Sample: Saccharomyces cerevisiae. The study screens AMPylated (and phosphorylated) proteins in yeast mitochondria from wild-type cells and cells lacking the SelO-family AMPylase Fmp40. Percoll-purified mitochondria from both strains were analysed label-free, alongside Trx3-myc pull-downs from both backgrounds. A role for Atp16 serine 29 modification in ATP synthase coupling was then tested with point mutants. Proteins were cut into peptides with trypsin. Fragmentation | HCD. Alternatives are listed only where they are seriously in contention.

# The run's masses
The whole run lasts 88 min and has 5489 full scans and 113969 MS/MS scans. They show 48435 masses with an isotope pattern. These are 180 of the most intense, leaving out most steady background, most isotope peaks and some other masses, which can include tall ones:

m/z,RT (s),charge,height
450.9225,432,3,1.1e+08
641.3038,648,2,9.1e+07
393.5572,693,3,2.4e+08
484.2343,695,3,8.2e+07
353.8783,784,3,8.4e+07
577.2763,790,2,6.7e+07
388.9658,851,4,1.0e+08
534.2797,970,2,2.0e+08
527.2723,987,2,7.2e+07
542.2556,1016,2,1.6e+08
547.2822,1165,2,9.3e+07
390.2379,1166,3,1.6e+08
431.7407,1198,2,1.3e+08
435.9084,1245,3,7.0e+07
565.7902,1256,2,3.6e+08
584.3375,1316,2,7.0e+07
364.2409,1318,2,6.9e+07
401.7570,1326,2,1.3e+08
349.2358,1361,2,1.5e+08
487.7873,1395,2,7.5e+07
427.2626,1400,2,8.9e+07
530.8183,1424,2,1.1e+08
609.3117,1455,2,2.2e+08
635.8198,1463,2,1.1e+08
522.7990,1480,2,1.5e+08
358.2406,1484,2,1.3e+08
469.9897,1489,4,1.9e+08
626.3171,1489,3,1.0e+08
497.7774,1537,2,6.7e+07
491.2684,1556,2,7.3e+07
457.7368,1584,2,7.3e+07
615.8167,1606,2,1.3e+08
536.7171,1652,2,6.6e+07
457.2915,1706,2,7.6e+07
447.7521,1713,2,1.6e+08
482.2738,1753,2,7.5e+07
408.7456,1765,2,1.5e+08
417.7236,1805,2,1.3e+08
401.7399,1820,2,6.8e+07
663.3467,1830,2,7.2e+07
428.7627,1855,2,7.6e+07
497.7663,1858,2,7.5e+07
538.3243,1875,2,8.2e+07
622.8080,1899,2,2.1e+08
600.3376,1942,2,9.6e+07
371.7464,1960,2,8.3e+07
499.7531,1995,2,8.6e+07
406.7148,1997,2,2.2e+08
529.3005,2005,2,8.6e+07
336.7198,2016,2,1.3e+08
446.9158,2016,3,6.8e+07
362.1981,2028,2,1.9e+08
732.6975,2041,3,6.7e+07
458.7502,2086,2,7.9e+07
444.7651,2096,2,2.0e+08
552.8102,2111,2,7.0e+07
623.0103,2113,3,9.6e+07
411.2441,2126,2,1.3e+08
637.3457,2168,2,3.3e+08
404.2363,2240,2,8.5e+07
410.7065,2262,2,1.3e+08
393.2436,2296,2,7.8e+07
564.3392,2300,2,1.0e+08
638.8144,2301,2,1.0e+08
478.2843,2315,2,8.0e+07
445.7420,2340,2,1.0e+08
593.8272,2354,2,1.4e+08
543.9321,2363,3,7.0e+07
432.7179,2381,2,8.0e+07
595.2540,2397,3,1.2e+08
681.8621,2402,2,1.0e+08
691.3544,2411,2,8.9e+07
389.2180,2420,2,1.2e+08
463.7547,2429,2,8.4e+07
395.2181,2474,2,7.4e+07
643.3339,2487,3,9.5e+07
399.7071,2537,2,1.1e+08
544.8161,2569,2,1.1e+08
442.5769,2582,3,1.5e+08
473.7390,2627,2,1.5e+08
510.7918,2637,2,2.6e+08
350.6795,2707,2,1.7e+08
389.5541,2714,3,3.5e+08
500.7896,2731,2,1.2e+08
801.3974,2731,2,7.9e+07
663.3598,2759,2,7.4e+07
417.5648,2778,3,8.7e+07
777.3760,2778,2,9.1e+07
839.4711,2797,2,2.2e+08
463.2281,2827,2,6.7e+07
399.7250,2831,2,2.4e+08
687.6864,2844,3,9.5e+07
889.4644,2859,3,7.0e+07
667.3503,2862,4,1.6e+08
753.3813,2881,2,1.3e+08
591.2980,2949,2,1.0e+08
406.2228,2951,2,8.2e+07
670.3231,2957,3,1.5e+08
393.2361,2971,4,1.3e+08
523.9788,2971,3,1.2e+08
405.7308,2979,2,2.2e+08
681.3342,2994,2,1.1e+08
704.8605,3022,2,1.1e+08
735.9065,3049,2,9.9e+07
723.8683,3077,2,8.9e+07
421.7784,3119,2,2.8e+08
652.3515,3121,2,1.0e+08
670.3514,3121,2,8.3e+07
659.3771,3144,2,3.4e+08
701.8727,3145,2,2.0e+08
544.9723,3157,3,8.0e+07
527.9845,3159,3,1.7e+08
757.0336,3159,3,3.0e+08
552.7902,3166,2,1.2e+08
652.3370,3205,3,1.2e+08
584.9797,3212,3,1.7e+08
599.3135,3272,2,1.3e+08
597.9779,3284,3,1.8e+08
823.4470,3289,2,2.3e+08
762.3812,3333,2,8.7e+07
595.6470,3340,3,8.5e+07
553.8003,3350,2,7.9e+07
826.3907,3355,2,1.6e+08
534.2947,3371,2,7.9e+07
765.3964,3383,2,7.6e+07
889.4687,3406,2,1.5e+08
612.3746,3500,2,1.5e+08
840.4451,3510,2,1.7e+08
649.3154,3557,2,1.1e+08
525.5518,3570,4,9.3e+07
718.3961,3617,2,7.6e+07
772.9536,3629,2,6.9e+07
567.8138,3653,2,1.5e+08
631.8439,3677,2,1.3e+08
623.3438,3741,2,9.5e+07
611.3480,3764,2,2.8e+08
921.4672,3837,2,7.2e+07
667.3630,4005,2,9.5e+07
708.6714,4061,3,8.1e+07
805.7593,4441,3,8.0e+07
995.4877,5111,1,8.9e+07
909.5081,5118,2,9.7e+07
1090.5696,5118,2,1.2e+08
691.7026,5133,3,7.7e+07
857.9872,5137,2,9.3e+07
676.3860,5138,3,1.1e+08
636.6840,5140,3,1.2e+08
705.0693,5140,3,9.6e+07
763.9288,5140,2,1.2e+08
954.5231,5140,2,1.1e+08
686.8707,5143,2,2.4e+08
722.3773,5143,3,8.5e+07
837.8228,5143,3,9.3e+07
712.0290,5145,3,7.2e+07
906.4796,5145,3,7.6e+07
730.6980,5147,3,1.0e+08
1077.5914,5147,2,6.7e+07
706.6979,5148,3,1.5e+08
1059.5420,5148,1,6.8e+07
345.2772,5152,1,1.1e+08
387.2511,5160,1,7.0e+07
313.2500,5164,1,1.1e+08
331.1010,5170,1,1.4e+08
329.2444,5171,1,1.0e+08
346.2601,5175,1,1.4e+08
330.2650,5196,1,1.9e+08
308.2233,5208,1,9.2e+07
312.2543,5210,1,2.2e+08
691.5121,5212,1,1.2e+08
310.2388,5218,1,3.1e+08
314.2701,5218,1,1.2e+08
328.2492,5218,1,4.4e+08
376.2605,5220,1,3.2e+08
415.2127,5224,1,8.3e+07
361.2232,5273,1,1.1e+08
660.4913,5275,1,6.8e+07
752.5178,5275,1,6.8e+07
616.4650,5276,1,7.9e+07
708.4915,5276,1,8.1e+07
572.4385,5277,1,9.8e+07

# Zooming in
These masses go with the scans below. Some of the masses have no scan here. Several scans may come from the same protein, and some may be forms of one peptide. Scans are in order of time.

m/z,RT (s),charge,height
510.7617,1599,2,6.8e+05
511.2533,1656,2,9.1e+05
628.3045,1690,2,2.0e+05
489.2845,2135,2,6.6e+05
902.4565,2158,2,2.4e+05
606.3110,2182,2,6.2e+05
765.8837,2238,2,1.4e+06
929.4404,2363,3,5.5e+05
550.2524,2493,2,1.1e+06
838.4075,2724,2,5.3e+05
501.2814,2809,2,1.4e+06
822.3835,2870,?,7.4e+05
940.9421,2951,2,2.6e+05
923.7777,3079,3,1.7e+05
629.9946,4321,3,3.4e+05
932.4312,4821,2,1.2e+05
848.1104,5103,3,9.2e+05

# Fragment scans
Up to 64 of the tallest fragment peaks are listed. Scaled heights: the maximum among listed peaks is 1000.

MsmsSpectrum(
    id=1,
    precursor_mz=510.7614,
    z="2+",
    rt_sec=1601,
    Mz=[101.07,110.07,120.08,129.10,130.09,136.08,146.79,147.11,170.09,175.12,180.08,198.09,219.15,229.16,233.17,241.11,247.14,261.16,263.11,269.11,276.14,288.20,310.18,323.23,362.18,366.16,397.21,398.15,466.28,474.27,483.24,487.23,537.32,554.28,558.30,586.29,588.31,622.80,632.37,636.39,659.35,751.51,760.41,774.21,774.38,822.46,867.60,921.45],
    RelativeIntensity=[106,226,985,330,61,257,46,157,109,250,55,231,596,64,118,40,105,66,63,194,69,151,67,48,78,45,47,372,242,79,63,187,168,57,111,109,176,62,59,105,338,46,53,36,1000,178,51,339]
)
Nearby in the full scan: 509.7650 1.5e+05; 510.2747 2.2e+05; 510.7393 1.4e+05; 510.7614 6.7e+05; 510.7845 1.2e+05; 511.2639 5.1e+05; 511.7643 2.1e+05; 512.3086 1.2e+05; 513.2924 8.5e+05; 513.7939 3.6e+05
Interpretation: VFDANGELR
Confidence: 99%
Lower-ranked matches: none in contention
Protein: Protein adenylyltransferase SelO, mitochondrial (FMP40, Q08968)
Assignments: y1 (175.12), y2 (288.20), y4 (474.27), y5 (588.31), y6 (659.35), y7 (774.38), y8 (921.45), b2 (247.14), b3 (362.18), a2 (219.15), internal FD (263.11), imm F (120.08)

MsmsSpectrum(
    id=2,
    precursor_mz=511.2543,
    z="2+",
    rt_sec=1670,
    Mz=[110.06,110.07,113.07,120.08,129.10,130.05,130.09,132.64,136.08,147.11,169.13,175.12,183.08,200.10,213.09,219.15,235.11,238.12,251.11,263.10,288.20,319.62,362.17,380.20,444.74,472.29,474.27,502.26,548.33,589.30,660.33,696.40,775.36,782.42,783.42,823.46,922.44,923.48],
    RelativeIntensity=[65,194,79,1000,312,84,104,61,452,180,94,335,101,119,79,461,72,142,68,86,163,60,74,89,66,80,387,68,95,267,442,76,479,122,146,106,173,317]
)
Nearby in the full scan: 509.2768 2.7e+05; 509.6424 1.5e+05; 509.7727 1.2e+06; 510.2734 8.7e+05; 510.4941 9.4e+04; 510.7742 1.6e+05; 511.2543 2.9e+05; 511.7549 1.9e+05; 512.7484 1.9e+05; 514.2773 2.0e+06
Relative to scan 1, the neutral mass is about 0.99 Da heavier. The peaks in common include scan 1's b3, y1, y2 and y4. Moved by the same mass: that scan's y5 to 589.30, y6 to 660.33, y7 to 775.36.
Interpretation: VFDAN[Deamidated]GELR
Confidence: 99%
Lower-ranked matches: none in contention
Protein: Protein adenylyltransferase SelO, mitochondrial (FMP40, Q08968)
Assignments: y1 (175.12), y2 (288.20), y4 (474.27), y5 (589.30), y6 (660.33), y7 (775.36), b3 (362.17), a2 (219.15), internal FD-CO (235.11), internal FD (263.10), imm F (120.08)

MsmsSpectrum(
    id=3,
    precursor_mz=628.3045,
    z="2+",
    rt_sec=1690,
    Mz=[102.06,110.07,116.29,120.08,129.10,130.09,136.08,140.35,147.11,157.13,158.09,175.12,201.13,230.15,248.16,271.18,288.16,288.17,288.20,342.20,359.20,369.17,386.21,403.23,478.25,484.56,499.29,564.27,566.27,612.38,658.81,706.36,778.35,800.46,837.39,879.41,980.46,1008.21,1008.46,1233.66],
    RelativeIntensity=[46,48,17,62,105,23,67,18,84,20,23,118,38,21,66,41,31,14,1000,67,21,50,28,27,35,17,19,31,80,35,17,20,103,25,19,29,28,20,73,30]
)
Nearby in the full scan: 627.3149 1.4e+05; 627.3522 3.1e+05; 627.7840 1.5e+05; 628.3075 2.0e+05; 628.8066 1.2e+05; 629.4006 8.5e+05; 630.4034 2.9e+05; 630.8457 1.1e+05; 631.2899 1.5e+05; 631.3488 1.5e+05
Interpretation: RDFFPDTETK
Confidence: 99%
Lower-ranked matches: none in contention
Protein: Protein adenylyltransferase SelO, mitochondrial (FMP40, Q08968)
Assignments: y1 (147.11), y2 (248.16), y4 (478.25), y7 (837.39), b4 (566.27), b6 (778.35), b7 (879.41), b8 (1008.46), y1-H2O (129.10), y1-NH3 (130.09), y2-H2O (230.15), y3-H2O (359.20), a8 (980.46), imm E (102.06), imm F (120.08)

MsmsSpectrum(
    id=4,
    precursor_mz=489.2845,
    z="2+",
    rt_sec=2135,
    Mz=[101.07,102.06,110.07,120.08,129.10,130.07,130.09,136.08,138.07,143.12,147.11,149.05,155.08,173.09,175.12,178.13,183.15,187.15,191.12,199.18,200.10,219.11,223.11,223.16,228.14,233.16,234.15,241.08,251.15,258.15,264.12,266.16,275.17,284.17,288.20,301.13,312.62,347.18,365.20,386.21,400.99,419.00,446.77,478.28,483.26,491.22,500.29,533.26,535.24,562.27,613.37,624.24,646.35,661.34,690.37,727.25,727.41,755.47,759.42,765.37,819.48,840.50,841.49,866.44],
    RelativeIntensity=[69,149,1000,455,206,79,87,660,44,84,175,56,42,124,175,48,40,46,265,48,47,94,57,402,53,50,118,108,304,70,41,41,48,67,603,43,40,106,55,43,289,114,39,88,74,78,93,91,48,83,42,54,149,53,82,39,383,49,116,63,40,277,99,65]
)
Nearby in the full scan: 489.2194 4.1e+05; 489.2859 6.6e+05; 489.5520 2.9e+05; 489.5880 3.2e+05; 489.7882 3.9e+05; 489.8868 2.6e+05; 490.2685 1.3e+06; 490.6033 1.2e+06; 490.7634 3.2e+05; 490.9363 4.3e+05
Interpretation: HLNIPDLR
Confidence: 99%
Lower-ranked matches: none in contention
Protein: Uncharacterized protein YFR035W-A (YFR035W-A, P9WEJ4)
Assignments: y1 (175.12), y2 (288.20), y4 (500.29), y5 (613.37), y6 (727.41), y7 (840.50), b2 (251.15), b3 (365.20), b4 (478.28), b6 (690.37), y3-NH3 (386.21), y4-NH3 (483.26), b3-H2O (347.18), a2 (223.16), internal LN (228.14), imm H (110.07)

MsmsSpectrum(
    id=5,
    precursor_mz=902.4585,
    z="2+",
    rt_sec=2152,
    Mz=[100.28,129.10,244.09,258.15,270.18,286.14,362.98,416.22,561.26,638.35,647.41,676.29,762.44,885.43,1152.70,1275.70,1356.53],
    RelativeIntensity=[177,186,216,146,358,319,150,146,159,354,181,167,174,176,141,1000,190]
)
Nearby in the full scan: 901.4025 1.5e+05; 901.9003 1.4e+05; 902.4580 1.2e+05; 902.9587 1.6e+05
Interpretation: DGLQDPSSELDTSALKK
Confidence: 90%
Lower-ranked matches: none in contention
Protein: Protein adenylyltransferase SelO, mitochondrial (FMP40, Q08968)
Assignments: y6 (647.41), y7 (762.44), y12 (1275.70), y12++ (638.35), b3 (286.14), y1-H2O (129.10), a3 (258.15), internal QD (244.09)

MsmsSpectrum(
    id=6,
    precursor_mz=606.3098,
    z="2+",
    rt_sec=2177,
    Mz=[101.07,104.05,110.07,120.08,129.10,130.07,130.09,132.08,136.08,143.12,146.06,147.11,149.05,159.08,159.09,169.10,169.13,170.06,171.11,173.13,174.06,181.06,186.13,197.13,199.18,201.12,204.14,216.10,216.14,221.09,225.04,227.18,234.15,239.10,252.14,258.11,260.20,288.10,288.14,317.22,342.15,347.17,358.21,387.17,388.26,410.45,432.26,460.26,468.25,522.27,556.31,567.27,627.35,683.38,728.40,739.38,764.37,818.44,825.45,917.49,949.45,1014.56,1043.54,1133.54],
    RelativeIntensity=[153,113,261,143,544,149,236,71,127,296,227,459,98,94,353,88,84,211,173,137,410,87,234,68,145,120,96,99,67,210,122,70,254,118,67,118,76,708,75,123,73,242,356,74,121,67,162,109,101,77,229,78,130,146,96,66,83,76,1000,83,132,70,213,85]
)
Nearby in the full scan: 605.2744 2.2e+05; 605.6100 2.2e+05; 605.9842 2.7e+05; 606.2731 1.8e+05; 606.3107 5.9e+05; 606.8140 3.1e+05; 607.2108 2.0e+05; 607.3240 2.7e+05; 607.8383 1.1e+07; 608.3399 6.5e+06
Interpretation: [Acetyl]-MNVPTAPTPNK
Confidence: 99%
Lower-ranked matches: none in contention
Protein: Uncharacterized protein YFR035W-A (YFR035W-A, P9WEJ4)
Assignments: y1 (147.11), y3 (358.21), y5 (556.31), y6 (627.35), y7 (728.40), y8 (825.45), b1 (174.06), b2 (288.10), b3 (387.17), y1-H2O (129.10), y1-NH3 (130.09), b5-H2O (567.27), a1 (146.06), internal PTAPT (468.25), imm M (104.05)

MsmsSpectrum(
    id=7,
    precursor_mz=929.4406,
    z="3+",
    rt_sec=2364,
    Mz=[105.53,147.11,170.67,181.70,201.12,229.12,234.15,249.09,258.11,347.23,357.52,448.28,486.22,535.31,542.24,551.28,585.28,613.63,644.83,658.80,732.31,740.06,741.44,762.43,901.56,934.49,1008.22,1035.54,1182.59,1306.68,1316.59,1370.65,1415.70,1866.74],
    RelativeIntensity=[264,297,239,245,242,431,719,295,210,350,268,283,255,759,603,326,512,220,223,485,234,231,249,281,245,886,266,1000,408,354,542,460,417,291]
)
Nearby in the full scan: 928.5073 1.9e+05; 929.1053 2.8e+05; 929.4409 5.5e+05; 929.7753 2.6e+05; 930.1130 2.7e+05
Interpretation: IDEQVEKDETEVSTM[Oxidation]TGDNISTLSK isolated at M+1
Confidence: 99%
Lower-ranked matches: none in contention
Protein: Protein adenylyltransferase SelO, mitochondrial (FMP40, Q08968)
Assignments: y1 (147.11), y2 (234.15), y3 (347.23), y4 (448.28), y5 (535.31), y7 (762.43), y9 (934.49), y10 (1035.54), y13 (1370.65), b2 (229.12), b4 (486.22), b5 (585.28), b11 (1316.59), b11++ (658.80), a2 (201.12), internal TM[Oxidation] (249.09)

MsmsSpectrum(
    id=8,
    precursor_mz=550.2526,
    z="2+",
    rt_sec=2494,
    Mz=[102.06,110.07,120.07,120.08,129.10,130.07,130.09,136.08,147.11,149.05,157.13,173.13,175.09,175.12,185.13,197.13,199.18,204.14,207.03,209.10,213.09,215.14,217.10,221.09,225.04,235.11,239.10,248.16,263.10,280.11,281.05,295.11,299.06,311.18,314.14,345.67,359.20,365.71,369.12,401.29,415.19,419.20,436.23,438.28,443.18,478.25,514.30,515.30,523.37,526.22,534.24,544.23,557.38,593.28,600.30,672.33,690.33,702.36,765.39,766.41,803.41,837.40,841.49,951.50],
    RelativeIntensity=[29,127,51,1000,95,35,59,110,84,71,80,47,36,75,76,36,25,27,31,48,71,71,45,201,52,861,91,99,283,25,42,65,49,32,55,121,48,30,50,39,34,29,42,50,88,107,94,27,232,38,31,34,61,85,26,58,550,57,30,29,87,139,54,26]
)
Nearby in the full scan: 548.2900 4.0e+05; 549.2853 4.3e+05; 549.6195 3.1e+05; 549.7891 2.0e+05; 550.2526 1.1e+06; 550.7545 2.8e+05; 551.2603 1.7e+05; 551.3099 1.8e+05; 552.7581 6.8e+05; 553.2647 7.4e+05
Compared with scan 3, the neutral mass is about 156.10 Da lighter. The peaks in common include scan 3's y1, y2, y4 and y7.
Interpretation: DFFPDTETK
Confidence: 99%
Lower-ranked matches: none in contention
Protein: Protein adenylyltransferase SelO, mitochondrial (FMP40, Q08968)
Assignments: y1 (147.11), y2 (248.16), y4 (478.25), y5 (593.28), y6 (690.33), y6++ (345.67), y7 (837.40), y7++ (419.20), b2 (263.10), y1-H2O (129.10), y1-NH3 (130.09), y3-H2O (359.20), y6-H2O (672.33), a2 (235.11), internal PD (213.09), internal PDT (314.14), internal PDTE (443.18), internal PDTET (544.23), imm E (102.06), imm F (120.08)

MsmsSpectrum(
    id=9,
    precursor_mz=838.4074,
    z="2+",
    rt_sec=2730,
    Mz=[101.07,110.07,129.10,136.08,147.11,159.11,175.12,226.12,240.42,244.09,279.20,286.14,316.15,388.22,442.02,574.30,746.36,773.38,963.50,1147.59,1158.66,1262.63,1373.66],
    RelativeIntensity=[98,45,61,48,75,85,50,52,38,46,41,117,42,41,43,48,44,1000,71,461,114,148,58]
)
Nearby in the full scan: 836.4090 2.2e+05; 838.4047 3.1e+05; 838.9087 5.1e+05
Against scan 5, this peptide measures about 128.10 Da lighter. The peaks in common include scan 5's b3. Moved by the same mass, divided by the ion's charge: that scan's y12 to 1147.59 (y11 here), y12++ to 574.30 (y11++ here).
Interpretation: DGLQDPSSELDTSALK
Confidence: 90%
Lower-ranked matches: none in contention
Protein: Protein adenylyltransferase SelO, mitochondrial (FMP40, Q08968)
Assignments: y1 (147.11), y9 (963.50), y11 (1147.59), y11++ (574.30), y12 (1262.63), b3 (286.14), y1-H2O (129.10), y13-NH3 (1373.66), imm Q (101.07)

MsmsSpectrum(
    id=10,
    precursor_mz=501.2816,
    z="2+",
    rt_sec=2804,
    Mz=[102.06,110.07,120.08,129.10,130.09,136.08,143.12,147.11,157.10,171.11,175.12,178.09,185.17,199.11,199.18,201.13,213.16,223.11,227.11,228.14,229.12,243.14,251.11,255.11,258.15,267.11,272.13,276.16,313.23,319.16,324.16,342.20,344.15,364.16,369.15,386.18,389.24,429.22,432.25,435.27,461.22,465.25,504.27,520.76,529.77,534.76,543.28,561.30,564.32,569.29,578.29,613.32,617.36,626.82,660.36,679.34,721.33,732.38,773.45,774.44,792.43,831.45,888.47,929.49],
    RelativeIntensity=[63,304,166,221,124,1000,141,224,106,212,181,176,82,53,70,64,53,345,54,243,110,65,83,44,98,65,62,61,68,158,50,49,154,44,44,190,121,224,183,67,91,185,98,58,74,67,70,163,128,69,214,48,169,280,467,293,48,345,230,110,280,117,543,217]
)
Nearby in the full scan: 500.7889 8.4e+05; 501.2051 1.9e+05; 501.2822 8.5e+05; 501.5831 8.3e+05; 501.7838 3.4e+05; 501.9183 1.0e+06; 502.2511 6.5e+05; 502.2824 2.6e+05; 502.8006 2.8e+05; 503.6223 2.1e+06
Interpretation: LGVDLDLEK
Confidence: 99%
Lower-ranked matches: none in contention
Protein: Protein adenylyltransferase SelO, mitochondrial (FMP40, Q08968)
Assignments: y1 (147.11), y2 (276.16), y3 (389.24), y4 (504.27), y5 (617.36), y6 (732.38), y7 (831.45), y8 (888.47), b2 (171.11), b6 (613.32), y1-H2O (129.10), y1-NH3 (130.09), y2-H2O (258.15), a2 (143.12), internal GVD (272.13), internal LDL (342.20), internal DLD (344.15), imm E (102.06)
Looks chimeric with: YSPPEHIDEIFR [z=3] - y1 (175.12), b2 (251.11), y3 (435.27), y4 (564.32), y5 (679.34), y6 (792.43), y7 (929.49)

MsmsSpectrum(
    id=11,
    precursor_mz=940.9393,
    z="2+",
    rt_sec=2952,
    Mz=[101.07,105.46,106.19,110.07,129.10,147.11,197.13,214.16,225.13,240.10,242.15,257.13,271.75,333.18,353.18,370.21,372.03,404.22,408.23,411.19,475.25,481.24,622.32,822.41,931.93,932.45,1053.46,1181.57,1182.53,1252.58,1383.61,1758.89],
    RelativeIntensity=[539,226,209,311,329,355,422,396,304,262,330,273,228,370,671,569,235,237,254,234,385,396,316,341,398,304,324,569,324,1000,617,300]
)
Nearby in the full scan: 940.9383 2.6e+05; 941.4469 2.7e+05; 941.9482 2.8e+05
Interpretation: QLQQMAETEEAFAAGEK
Confidence: 99%
Lower-ranked matches: none in contention
Protein: Protein adenylyltransferase SelO, mitochondrial (FMP40, Q08968)
Assignments: y1 (147.11), y3 (333.18), y4 (404.22), y5 (475.25), y6 (622.32), y8 (822.41), y12 (1252.58), y13 (1383.61), b2 (242.15), b3 (370.21), y1-H2O (129.10), b2-NH3 (225.13), b3-NH3 (353.18), b4-NH3 (481.24), a1 (101.07), a2 (214.16), precursor-H2O++ (931.93), internal QQ (257.13)

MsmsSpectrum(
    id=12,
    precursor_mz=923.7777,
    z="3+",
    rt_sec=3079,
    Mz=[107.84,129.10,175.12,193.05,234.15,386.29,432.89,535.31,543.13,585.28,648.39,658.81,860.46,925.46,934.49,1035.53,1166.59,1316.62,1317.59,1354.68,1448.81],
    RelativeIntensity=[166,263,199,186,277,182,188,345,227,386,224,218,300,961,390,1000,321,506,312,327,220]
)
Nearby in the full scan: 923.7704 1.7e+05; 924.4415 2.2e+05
Interpretation: IDEQVEKDETEVSTMTGDNISTLSK
Confidence: 90%
Lower-ranked matches: none in contention
Protein: Protein adenylyltransferase SelO, mitochondrial (FMP40, Q08968)
Assignments: y2 (234.15), y5 (535.31), y6 (648.39), y9 (934.49), y10 (1035.53), y11 (1166.59), y13 (1354.68), b5 (585.28), b11++ (658.81), y1-H2O (129.10)

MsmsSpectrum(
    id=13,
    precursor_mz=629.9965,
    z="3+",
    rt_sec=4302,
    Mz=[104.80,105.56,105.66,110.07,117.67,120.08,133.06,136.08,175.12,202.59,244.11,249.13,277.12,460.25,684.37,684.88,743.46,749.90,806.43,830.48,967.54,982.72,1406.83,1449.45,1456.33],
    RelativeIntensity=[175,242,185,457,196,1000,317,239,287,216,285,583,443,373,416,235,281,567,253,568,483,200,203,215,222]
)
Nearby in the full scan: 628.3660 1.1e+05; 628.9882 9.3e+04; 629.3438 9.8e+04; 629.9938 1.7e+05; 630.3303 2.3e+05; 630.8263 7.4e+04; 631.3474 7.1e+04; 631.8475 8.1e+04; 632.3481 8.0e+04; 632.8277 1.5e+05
Interpretation: EFIMSEALHSIGIPSTR
Confidence: 90%
Lower-ranked matches: none in contention
Protein: Protein adenylyltransferase SelO, mitochondrial (FMP40, Q08968)
Assignments: y1 (175.12), y4 (460.25), y7 (743.46), y8 (830.48), y9 (967.54), y13++ (684.37), y14++ (749.90), y15++ (806.43), b2 (277.12), a2 (249.13), imm H (110.07), imm F (120.08)

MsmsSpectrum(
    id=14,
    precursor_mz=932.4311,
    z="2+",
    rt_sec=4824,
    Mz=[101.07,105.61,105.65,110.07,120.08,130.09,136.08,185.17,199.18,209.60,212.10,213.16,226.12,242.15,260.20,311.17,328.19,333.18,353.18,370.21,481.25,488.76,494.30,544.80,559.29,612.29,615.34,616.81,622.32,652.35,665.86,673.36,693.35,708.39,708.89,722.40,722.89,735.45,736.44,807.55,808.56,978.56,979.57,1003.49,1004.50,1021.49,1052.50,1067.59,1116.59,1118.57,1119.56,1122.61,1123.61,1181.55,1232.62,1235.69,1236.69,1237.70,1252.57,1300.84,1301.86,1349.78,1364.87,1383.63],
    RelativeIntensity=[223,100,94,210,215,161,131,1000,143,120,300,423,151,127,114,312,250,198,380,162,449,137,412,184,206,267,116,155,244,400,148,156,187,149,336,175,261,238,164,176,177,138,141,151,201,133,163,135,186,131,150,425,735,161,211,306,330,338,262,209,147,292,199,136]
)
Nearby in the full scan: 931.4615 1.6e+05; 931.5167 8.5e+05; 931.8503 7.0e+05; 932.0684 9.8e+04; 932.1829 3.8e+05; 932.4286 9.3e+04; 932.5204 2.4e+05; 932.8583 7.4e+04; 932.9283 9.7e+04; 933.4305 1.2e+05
Against scan 11, the neutral mass is about 17.02 Da lighter. Recurring here: scan 11's y3, y6, y12 and y13. Moved by the same mass: scan 11's b3 to 353.18.
Interpretation: [Gln->pyro-Glu]-QLQQMAETEEAFAAGEK
Confidence: 99%
Lower-ranked matches: none in contention
Protein: Protein adenylyltransferase SelO, mitochondrial (FMP40, Q08968)
Assignments: y3 (333.18), y6 (622.32), y7 (693.35), y10 (1052.50), y11 (1181.55), y12 (1252.57), y13 (1383.63), b3 (353.18), b4 (481.25), b5 (612.29), y1-NH3 (130.09), imm Q (101.07), imm F (120.08)
Looks chimeric with: VIDPQHSDKPNVLILGSGWGAISFLK [z=3] - b2 (213.16), y2 (260.20), b3 (328.19), y4 (494.30), y7 (735.45), y12 (1235.69)

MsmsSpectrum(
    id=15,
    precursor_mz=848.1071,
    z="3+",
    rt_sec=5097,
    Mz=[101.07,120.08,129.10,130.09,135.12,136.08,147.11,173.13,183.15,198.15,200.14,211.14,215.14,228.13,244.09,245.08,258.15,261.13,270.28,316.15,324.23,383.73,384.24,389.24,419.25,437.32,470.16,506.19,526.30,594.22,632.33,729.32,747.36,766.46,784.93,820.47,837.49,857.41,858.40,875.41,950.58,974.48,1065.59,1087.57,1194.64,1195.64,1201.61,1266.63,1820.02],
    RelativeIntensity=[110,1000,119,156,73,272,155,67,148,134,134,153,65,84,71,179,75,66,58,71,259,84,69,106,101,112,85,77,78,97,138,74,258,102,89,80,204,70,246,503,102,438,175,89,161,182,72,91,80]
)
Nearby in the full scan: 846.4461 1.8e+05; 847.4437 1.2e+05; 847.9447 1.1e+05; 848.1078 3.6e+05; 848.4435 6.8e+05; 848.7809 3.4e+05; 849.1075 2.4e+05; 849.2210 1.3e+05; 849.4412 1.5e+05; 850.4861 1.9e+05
Interpretation: PLLLSQNALDEFNLVQDQDLEK
Confidence: 99%
Lower-ranked matches: none in contention
Protein: Protein adenylyltransferase SelO, mitochondrial (FMP40, Q08968)
Assignments: y1 (147.11), y3 (389.24), y5 (632.33), y6 (747.36), y7 (875.41), y8 (974.48), y9 (1087.57), y10 (1201.61), b2 (211.14), b3 (324.23), b4 (437.32), b7 (766.46), b8 (837.49), b9 (950.58), b10 (1065.59), b11 (1194.64), y1-H2O (129.10), y1-NH3 (130.09), y2-H2O (258.15), y7-H2O (857.41), y7-NH3 (858.40), b8-NH3 (820.47), a2 (183.15), internal NL-CO (200.14), internal NL (228.13), internal QD (244.09), internal DE (245.08), internal DEFN (506.19), imm Q (101.07), imm F (120.08), b11 13C (1195.64)

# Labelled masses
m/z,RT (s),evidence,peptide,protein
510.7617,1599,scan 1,VFDANGELR,FMP40
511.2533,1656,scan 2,VFDAN[Deamidated]GELR,FMP40
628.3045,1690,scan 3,RDFFPDTETK,FMP40
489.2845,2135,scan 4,HLNIPDLR,YFR035W-A
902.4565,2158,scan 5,DGLQDPSSELDTSALKK,FMP40
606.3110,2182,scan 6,[Acetyl]-MNVPTAPTPNK,YFR035W-A
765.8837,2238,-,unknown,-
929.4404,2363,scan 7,IDEQVEKDETEVSTM[Oxidation]TGDNISTLSK isolated at M+1,FMP40
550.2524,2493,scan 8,DFFPDTETK,FMP40
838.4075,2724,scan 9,DGLQDPSSELDTSALK,FMP40
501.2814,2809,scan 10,LGVDLDLEK,FMP40
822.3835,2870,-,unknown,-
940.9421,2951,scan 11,QLQQMAETEEAFAAGEK,FMP40
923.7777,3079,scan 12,IDEQVEKDETEVSTMTGDNISTLSK,FMP40
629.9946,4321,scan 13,EFIMSEALHSIGIPSTR,FMP40
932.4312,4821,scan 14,[Gln->pyro-Glu]-QLQQMAETEEAFAAGEK,FMP40
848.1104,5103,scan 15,PLLLSQNALDEFNLVQDQDLEK,FMP40

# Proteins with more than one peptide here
- Scans 1, 2, 3, 5, 7, 8, 9, 10, 11, 12, 13, 14 and 15: 10 peptides of Protein adenylyltransferase SelO, mitochondrial (FMP40, Q08968). These scans cover residues 78-99, 179-195, 272-306, 454-462, 543-568 and 627-643 of its 688 residues.
- Scans 4 and 6: 2 peptides of Uncharacterized protein YFR035W-A (YFR035W-A, P9WEJ4). These scans cover residues 1-19 of its 96 residues.